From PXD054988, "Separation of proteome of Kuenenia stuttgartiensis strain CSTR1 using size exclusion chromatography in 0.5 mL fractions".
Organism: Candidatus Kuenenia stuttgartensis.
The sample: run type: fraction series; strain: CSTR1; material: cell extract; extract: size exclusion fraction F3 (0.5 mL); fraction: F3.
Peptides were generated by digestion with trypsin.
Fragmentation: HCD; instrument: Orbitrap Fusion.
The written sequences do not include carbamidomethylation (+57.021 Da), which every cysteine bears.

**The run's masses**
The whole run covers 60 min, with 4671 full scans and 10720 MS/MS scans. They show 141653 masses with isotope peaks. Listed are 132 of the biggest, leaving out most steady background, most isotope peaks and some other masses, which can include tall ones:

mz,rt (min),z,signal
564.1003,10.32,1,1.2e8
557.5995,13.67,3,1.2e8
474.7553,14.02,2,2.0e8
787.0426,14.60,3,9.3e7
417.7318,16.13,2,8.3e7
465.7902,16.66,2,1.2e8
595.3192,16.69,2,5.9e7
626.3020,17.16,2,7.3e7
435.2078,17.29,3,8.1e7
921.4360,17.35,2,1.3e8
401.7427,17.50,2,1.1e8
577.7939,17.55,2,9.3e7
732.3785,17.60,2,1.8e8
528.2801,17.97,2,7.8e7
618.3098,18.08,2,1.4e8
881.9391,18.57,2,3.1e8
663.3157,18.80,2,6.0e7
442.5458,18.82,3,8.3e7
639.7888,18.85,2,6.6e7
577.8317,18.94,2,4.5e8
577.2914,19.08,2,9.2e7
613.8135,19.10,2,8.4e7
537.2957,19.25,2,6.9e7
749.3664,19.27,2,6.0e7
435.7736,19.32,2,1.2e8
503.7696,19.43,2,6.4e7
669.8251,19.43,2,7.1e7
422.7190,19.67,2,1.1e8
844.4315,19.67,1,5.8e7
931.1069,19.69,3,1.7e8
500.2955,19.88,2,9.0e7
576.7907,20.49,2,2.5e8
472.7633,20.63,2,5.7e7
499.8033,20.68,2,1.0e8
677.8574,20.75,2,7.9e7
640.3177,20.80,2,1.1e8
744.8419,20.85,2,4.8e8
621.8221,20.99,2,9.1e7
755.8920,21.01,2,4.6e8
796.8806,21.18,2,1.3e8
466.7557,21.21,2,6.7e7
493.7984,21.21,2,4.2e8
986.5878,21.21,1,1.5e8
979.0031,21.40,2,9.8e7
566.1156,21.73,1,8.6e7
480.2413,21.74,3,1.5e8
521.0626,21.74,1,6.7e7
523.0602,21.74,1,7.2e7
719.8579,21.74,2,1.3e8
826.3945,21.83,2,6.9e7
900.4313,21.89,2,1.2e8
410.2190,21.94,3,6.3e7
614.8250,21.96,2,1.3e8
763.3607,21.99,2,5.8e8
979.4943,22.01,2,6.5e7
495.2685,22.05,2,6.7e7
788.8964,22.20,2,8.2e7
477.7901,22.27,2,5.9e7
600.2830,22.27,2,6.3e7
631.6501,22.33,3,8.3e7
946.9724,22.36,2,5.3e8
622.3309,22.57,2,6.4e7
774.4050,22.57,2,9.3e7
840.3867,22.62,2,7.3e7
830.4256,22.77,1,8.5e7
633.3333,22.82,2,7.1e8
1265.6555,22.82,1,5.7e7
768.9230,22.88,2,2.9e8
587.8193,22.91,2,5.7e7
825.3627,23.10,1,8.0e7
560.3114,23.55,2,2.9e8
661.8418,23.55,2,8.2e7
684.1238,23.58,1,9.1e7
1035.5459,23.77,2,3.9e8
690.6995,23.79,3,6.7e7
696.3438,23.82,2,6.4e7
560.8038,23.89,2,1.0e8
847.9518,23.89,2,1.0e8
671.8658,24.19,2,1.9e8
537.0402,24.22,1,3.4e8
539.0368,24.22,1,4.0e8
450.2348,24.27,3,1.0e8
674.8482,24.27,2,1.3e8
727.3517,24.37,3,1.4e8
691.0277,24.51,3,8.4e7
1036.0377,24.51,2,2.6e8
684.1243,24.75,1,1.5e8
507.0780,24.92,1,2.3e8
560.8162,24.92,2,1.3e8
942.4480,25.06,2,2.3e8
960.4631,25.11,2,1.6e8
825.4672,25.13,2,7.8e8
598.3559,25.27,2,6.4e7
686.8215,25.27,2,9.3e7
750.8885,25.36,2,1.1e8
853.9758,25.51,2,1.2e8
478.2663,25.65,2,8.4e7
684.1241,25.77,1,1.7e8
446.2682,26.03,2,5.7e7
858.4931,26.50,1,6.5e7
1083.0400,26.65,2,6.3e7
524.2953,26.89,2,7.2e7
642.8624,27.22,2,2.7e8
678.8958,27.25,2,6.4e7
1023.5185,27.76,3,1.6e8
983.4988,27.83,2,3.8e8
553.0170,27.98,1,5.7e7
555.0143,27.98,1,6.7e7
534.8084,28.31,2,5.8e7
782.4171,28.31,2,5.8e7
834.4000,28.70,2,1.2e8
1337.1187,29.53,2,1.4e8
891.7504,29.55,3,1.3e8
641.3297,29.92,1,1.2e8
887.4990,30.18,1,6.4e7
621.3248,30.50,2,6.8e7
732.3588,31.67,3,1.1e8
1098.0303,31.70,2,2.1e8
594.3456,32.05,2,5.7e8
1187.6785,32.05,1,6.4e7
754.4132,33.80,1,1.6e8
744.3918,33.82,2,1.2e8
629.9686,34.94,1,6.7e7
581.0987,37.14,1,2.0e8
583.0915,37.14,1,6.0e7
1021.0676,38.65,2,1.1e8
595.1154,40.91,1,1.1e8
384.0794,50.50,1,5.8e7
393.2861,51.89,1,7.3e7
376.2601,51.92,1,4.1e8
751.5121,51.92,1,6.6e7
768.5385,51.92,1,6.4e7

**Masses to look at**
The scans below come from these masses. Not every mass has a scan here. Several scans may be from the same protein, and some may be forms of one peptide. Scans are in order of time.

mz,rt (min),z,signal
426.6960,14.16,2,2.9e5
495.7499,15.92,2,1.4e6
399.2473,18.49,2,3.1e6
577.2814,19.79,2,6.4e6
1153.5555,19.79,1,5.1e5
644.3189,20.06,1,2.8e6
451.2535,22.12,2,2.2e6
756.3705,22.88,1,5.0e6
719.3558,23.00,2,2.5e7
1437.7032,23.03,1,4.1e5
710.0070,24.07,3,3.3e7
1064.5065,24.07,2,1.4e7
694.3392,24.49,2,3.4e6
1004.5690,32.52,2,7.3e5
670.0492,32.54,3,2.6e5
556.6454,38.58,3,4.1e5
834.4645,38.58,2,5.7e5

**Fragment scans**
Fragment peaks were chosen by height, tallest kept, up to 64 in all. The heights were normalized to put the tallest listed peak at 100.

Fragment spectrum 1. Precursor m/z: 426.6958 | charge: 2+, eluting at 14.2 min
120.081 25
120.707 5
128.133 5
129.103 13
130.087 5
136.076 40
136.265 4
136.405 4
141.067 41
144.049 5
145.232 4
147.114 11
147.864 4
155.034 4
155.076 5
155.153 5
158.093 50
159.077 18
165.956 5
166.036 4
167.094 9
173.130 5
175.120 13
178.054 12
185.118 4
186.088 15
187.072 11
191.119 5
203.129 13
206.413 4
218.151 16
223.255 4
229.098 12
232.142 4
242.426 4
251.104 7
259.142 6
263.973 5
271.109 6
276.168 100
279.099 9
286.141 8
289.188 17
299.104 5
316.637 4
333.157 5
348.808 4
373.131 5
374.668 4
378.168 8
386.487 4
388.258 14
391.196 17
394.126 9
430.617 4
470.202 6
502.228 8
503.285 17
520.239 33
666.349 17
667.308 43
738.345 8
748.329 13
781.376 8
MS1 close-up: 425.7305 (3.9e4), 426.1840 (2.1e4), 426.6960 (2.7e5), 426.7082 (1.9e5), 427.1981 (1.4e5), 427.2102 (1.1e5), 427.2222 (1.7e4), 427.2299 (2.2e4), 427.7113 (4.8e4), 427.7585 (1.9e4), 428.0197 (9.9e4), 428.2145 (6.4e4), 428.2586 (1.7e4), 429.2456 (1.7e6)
Call: NAFEDTR (0.99)
Marked peaks: y2 = 276.168 | a2 = 158.093 | y5 = 667.308 | y4 = 520.239 | imm F = 120.081 | y3 = 391.196 | b2 = 186.088 | y1 = 175.120 | y6 = 738.345 | y4-H2O = 502.228 | y2-NH3 = 259.142 | b3 = 333.157

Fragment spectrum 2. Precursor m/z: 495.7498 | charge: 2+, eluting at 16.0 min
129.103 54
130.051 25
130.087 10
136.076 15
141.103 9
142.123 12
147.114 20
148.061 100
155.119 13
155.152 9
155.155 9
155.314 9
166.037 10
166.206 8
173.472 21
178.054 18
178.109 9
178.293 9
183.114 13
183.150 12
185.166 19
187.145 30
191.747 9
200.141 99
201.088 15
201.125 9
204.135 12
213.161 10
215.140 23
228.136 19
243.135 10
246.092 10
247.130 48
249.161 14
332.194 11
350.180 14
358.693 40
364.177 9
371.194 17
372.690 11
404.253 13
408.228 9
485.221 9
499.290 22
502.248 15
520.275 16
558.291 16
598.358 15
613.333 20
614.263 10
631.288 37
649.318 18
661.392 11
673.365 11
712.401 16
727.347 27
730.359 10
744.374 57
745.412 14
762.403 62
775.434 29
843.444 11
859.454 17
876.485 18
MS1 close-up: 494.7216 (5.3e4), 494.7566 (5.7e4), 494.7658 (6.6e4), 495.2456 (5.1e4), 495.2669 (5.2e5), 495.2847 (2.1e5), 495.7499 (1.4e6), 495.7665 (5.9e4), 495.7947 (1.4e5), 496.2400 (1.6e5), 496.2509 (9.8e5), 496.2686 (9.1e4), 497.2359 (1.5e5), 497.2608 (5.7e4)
Call: MNKQELVE (0.99)
Marked peaks: y1 = 148.061 | b6 = 744.374 | y2 = 247.130 | b5 = 631.288 | b6-NH3 = 727.347 | y1-H2O = 130.051 | internal KQEL = 499.290 | y7 = 859.454 | internal QEL = 371.194 | b4 = 502.248 | y6 = 745.412 | b6^2 = 372.690 | b7 = 843.444 | b2 = 246.092 | b5-NH3 = 614.263 | b6-NH3^2 = 364.177 | b4-NH3 = 485.221

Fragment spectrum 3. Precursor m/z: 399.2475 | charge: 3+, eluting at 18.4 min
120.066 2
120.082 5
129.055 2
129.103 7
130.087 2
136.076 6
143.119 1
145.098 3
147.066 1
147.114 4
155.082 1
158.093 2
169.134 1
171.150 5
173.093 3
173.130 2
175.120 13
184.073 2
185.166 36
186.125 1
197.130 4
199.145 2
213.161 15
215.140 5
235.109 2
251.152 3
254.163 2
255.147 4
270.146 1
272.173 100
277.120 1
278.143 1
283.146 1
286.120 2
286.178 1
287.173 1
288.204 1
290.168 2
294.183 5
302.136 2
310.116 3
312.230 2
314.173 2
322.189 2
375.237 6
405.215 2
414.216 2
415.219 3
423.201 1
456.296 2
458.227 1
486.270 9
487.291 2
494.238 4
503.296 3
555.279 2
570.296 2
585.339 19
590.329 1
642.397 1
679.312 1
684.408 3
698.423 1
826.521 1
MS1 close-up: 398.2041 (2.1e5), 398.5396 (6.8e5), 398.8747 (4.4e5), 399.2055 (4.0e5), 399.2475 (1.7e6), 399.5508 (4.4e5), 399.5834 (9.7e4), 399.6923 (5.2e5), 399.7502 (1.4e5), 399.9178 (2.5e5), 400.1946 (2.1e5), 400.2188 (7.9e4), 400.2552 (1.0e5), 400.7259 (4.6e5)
Call: unidentified

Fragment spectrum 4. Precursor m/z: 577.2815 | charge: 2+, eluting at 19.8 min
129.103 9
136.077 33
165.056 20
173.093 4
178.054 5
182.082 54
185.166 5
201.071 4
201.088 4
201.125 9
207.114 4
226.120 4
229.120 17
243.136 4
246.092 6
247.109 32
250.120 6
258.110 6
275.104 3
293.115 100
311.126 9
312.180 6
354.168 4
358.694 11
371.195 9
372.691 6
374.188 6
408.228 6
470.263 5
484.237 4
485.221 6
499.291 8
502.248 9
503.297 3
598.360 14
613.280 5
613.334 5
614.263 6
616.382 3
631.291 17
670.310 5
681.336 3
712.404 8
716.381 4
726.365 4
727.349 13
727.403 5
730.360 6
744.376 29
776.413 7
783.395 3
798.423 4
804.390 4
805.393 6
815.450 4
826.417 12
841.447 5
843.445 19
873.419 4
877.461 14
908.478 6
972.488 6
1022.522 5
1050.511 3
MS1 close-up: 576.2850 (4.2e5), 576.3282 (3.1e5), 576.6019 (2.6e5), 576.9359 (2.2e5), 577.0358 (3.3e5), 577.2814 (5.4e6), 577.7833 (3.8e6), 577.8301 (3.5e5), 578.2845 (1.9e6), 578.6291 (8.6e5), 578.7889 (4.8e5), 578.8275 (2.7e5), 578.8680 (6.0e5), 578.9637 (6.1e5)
Relative to scan 2, this peptide measures about 163.06 Da heavier. Shared peaks include that scan's b2, b4, b5, b6, b6^2 and b7. Shifted by that mass: scan 2's y1 to 311.126 (y2 here), y6 to 908.478 (y7 here), y7 to 1022.522 (y8 here).
Call: MNKQELVEY (0.99)
Marked peaks: y2-H2O = 293.115 | y1 = 182.082 | imm Y = 136.077 | b6 = 744.376 | b7 = 843.445 | b5 = 631.291 | internal VE = 229.120 | b6-NH3 = 727.349 | b7-NH3 = 826.417 | b4 = 502.248 | internal QEL = 371.195 | internal VE-CO = 201.125 | y2 = 311.126 | internal KQEL = 499.291 | b2 = 246.092 | b6^2 = 372.691 | y7 = 908.478 | b8 = 972.488 | internal QE = 258.110 | b5-NH3 = 614.263 | b4-NH3 = 485.221 | b3 = 374.188 | internal QELV = 470.263 | y8 = 1022.522 | b5-H2O = 613.280 | a7 = 815.450 | a6 = 716.381 | b4-H2O = 484.237 | internal EL = 243.136 | b6-H2O = 726.365

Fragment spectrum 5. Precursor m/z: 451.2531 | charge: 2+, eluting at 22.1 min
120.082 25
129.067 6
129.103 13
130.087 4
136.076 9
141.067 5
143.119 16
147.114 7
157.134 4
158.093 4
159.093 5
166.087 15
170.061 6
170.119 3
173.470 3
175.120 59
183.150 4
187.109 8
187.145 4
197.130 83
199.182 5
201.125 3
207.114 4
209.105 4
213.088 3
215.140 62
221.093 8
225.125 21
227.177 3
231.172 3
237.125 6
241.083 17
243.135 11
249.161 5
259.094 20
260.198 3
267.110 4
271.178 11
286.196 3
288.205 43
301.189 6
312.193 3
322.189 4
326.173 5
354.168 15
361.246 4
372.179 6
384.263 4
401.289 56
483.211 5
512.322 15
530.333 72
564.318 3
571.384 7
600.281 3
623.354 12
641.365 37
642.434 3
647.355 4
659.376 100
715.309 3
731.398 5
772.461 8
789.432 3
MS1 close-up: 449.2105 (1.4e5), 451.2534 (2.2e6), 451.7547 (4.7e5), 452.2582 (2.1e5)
Call: ELEELIR (0.99)
Marked peaks: y5 = 659.376 | y4 = 530.333 | a2 = 215.140 | y1 = 175.120 | y3 = 401.289 | y2 = 288.205 | y5-H2O = 641.365 | b2-H2O = 225.125 | internal EE = 259.094 | internal EE-H2O = 241.083 | b3-H2O = 354.168 | y4-H2O = 512.322 | b2 = 243.135 | y2-NH3 = 271.178 | y6 = 772.461 | b3 = 372.179 | internal LI-CO = 199.182 | b4-H2O = 483.211 | y3-NH3 = 384.263 | y1-NH3 = 158.093 | internal LI = 227.177

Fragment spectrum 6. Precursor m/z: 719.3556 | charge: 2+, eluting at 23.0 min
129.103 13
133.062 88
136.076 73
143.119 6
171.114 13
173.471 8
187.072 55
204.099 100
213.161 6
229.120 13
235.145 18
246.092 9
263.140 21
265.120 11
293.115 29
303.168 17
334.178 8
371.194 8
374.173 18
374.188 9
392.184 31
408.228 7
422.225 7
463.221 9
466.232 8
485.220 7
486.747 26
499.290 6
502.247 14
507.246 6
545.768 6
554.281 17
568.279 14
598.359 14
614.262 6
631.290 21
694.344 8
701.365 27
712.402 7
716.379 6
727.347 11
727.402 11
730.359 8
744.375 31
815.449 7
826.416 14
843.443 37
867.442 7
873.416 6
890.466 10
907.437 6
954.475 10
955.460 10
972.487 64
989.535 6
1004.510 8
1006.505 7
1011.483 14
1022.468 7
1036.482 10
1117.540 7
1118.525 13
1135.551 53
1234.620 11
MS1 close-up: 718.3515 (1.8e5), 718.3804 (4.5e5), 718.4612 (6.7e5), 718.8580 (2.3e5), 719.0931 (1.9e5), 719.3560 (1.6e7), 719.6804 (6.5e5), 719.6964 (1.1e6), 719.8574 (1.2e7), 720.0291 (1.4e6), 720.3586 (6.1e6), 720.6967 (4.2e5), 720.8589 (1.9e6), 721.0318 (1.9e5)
Against scan 4, the neutral mass is about 284.15 Da heavier. Shared peaks include that scan's b2, b3, b4, b5, b6, b7 and b8. Moved by the same mass: that scan's y1 to 466.232 (y4 here).
Call: MNKQELVEYVAN (0.95); NMKQELVEYVAN (0.05)
The peaks leave doubt about the order of one residue pair.
Marked peaks under the best match: y2 = 204.099 | y1 = 133.062 | imm Y = 136.076 | b8 = 972.487 | y2-NH3 = 187.072 | b9 = 1135.551 | b7 = 843.443 | internal VEY = 392.184 | b6 = 744.375 | internal EY = 293.115 | b8^2 = 486.747 | b5 = 631.290 | internal YV = 263.140 | internal YV-CO = 235.145 | internal VEY-H2O = 374.173 | y3 = 303.168 | b9^2 = 568.279 | b4 = 502.247 | b7-NH3 = 826.416 | internal VA = 171.114 | b9-NH3 = 1118.525 | internal VE = 229.120 | b10 = 1234.620 | b6-NH3 = 727.347 | internal EY-CO = 265.120 | b8-NH3 = 955.460 | b8-H2O = 954.475 | internal EYVA = 463.221 | b2 = 246.092 | b3 = 374.188 | y6 = 694.344 | internal YVA = 334.178 | y4 = 466.232 | internal QEL = 371.194 | a7 = 815.449 | b9-H2O = 1117.540 | b4-NH3 = 485.220 | b7^2 = 422.225 | a6 = 716.379 | b5-NH3 = 614.262 | internal LV = 213.161 | internal KQEL = 499.290 | internal VA-CO = 143.119

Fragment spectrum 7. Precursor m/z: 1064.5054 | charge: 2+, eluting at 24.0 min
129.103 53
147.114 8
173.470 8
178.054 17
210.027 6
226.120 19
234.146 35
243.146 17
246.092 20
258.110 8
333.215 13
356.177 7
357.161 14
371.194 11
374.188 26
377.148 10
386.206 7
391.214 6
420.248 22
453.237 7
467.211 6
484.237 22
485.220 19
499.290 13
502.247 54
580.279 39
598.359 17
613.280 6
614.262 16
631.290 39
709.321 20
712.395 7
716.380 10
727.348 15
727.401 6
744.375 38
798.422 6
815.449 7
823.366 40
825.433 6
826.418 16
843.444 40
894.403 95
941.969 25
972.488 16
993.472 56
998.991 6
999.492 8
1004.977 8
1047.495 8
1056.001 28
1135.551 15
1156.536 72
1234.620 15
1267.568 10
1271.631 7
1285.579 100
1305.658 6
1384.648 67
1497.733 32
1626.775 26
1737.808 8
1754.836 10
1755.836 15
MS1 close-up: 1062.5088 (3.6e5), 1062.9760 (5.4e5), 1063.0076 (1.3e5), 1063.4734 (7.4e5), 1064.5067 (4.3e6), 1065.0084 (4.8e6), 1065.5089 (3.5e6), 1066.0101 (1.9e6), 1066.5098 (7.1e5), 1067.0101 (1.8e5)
Compared with scan 6, the neutral mass is about 690.30 Da heavier. Recurring here: that scan's b3, b4, b5, b6, b7, b8, b9 and b10. Moved by the same mass: scan 6's y1 to 823.366 (y7 here), y2 to 894.403 (y8 here), y3 to 993.472 (y9 here), y4 to 1156.536 (y10 here), y6 to 1384.648 (y12 here).
Call: MNKQELVEYVANECSVSK (0.99)
Marked peaks: y11 = 1285.579 | y8 = 894.403 | y10 = 1156.536 | y12 = 1384.648 | y9 = 993.472 | b4 = 502.247 | y1-H2O = 129.103 | b7 = 843.444 | y7 = 823.366 | b5 = 631.290 | y5 = 580.279 | b6 = 744.375 | y2 = 234.146 | y13 = 1497.733 | prec-NH3^2 = 1056.001 | b3 = 374.188 | y14 = 1626.775 | y16^2 = 941.969 | b4-H2O = 484.237 | y4 = 420.248 | y6 = 709.321 | b2 = 246.092 | b4-NH3 = 485.220 | internal NK = 243.146 | b7-NH3 = 826.418 | b8 = 972.488 | b5-NH3 = 614.262 | b6-NH3 = 727.348 | b10 = 1234.620 | y15 M+1 = 1755.836 | b9 = 1135.551 | b3-NH3 = 357.161 | internal KQEL = 499.290 | y3 = 333.215 | internal QEL = 371.194 | a6 = 716.380 | y15 = 1754.836 | y11-H2O = 1267.568 | internal QE = 258.110 | y15-NH3 = 1737.808 | y17^2 M+1 = 999.492 | y1 = 147.114 | a7 = 815.449 | b3-H2O = 356.177 | internal KQE = 386.206 | b11 = 1305.658 | b5-H2O = 613.280 | y17^2 = 998.991 | b7-H2O = 825.433

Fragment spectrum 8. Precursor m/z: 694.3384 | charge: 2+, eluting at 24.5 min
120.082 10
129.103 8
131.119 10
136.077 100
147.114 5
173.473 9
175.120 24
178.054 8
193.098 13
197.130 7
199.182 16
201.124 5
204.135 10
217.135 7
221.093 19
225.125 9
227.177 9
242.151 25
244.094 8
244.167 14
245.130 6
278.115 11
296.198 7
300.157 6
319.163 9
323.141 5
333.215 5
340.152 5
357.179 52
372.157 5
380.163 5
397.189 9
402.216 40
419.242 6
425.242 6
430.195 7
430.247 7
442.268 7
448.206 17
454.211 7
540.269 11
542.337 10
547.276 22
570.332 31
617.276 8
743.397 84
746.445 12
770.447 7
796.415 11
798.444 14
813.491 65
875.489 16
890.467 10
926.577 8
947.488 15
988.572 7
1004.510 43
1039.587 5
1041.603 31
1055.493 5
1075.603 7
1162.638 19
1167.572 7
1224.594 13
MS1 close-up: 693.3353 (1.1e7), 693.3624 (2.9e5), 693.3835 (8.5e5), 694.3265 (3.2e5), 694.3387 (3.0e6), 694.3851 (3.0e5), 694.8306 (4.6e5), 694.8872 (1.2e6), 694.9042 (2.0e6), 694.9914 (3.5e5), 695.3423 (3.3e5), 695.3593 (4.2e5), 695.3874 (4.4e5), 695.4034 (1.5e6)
Call: YGYGGFPVVEDGK (0.90)
Marked peaks: imm Y = 136.077 | y7 = 743.397 | y10 = 1004.510 | y5 = 547.276 | b2 = 221.093 | y4 = 448.206 | y9 = 947.488 | a2 = 193.098 | y12 = 1224.594 | internal GYG = 278.115 | internal PVVED = 540.269 | imm F = 120.082 | y2 = 204.135 | y8 = 890.467 | y3 = 319.163 | y1-H2O = 129.103 | y11 = 1167.572 | y4-H2O = 430.195 | internal PVV = 296.198 | internal PVVE = 425.242 | y1 = 147.114

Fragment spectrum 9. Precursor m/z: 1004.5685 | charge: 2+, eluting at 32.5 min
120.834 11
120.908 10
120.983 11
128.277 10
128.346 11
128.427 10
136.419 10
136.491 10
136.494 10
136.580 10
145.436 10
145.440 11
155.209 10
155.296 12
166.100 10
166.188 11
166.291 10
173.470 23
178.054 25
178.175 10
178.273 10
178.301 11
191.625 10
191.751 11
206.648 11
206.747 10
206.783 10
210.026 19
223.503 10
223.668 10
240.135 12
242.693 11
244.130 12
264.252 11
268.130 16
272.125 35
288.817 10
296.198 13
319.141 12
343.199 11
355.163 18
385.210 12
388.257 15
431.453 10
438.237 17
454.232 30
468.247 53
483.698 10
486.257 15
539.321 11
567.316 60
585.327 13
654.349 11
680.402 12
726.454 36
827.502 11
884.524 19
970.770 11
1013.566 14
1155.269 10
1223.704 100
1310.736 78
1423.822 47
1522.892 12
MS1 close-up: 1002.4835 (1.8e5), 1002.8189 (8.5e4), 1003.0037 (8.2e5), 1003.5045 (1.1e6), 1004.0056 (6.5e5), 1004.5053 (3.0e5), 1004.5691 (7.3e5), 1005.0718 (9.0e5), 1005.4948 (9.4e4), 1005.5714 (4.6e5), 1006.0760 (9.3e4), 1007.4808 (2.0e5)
Call: DGVLTVISPIEGTPAAVAGIK (0.99)
Marked peaks: y13 = 1223.704 | y14 = 1310.736 | b6-H2O = 567.316 | b5-H2O = 468.247 | y15 = 1423.822 | y8 = 726.454 | b3 = 272.125 | y10 = 884.524 | b5 = 486.257 | y4 = 388.257 | y11 = 1013.566 | b6 = 585.327 | a3 = 244.130 | b4 = 385.210 | y16 = 1522.892 | b7-H2O = 680.402 | internal PAA = 240.135 | y9 = 827.502

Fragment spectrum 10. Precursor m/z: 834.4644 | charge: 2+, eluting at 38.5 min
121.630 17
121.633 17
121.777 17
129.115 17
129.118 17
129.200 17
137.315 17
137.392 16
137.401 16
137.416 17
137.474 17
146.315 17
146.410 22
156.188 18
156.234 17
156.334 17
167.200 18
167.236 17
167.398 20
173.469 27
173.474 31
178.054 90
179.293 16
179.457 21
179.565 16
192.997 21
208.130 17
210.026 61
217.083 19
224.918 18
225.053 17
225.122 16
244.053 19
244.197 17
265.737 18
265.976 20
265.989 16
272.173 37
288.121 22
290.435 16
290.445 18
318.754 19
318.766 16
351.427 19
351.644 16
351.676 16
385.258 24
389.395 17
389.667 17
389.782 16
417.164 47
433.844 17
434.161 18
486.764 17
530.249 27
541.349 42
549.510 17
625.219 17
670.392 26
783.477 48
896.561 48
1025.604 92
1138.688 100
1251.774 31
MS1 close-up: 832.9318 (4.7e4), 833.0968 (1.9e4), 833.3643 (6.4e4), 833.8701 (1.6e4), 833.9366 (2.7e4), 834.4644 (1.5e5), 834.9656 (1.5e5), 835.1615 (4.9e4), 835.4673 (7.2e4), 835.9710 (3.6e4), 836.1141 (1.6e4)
Call: SEAEIIEIIEGVIPR (0.99)
Marked peaks: y10 = 1138.688 | y9 = 1025.604 | y8 = 896.561 | y7 = 783.477 | b4 = 417.164 | y5 = 541.349 | y2 = 272.173 | y11 = 1251.774 | b5 = 530.249 | y6 = 670.392 | y3 = 385.258 | b3 = 288.121 | b2 = 217.083 | imm R = 129.115

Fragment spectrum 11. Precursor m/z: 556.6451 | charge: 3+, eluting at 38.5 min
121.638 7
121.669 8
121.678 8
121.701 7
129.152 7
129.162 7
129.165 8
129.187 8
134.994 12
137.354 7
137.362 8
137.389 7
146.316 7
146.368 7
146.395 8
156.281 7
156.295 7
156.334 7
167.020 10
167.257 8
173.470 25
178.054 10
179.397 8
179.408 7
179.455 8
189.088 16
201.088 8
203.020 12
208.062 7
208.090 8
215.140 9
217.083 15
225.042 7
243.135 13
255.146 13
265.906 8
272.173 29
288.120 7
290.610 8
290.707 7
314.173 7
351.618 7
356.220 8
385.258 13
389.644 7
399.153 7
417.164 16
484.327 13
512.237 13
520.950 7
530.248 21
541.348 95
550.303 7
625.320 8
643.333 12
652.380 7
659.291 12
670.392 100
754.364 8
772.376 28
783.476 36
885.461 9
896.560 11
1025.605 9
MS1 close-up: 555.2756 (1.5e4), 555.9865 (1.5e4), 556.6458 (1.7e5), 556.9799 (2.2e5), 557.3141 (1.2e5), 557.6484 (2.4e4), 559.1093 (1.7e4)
The same neutral mass as scan 10, in a different charge state and at about the same time. Recurring here: scan 10's b5, y2, y3, y5, y6, y7, y8 and y9.
Call: SEAEIIEIIEGVIPR (0.99)
Marked peaks: y6 = 670.392 | y5 = 541.348 | y7 = 783.476 | y2 = 272.173 | b7 = 772.376 | b5 = 530.248 | b4 = 417.164 | a2 = 189.088 | b2 = 217.083 | y3 = 385.258 | y2-NH3 = 255.146 | y4 = 484.327 | internal EI = 243.135 | b5-H2O = 512.237 | b6 = 643.333 | y8 = 896.560 | b8 = 885.461 | internal EI-CO = 215.140 | y9 = 1025.605 | b6-H2O = 625.320 | internal EA = 201.088 | internal EII = 356.220 | b7-H2O = 754.364 | b4-H2O = 399.153 | internal AEI = 314.173 | y6-H2O = 652.380 | b3 = 288.120

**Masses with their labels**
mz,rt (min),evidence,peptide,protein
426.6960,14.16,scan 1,NAFEDTR,Zinc metalloprotease (Q1Q5R0)
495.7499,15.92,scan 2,MNKQELVE,hup
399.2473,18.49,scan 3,unlabelled,-
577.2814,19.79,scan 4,MNKQELVEY,hup
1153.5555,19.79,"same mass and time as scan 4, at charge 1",MNKQELVEY,hup
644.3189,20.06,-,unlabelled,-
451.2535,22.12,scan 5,ELEELIR,mcsB
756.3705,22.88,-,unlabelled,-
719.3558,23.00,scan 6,MNKQELVEYVAN,hup
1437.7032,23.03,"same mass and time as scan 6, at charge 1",MNKQELVEYVAN,hup
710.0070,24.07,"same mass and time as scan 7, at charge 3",MNKQELVEYVANECSVSK,hup
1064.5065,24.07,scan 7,MNKQELVEYVANECSVSK,hup
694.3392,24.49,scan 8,YGYGGFPVVEDGK,Zinc metalloprotease (Q1Q5R0)
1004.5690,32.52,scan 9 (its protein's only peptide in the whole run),DGVLTVISPIEGTPAAVAGIK,Putative C-terminal processing peptidase (Q1Q204) (rests on one peptide)
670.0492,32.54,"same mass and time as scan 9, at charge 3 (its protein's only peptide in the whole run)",DGVLTVISPIEGTPAAVAGIK,Putative C-terminal processing peptidase (Q1Q204) (rests on one peptide)
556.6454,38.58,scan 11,SEAEIIEIIEGVIPR,mcsB
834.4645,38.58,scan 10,SEAEIIEIIEGVIPR,mcsB

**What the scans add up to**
- Scans 1 and 8: 2 peptides of Zinc metalloprotease (KsCSTR_29460, Q1Q5R0, Kuenenia stuttgartiensis). These scans cover residues 274-286 and 302-308 of its 369 residues.
- Scans 2, 4, 6 and 7: 4 peptides of DNA-binding protein HU-alpha (hup, Q1Q4Q2, Kuenenia stuttgartiensis). These scans cover residues 1-18 of its 103 residues.
- Scans 5, 10 and 11: 2 peptides of Protein-arginine kinase (mcsB, Q1Q1E9, Kuenenia stuttgartiensis). These scans cover residues 51-57 and 230-244 of its 355 residues.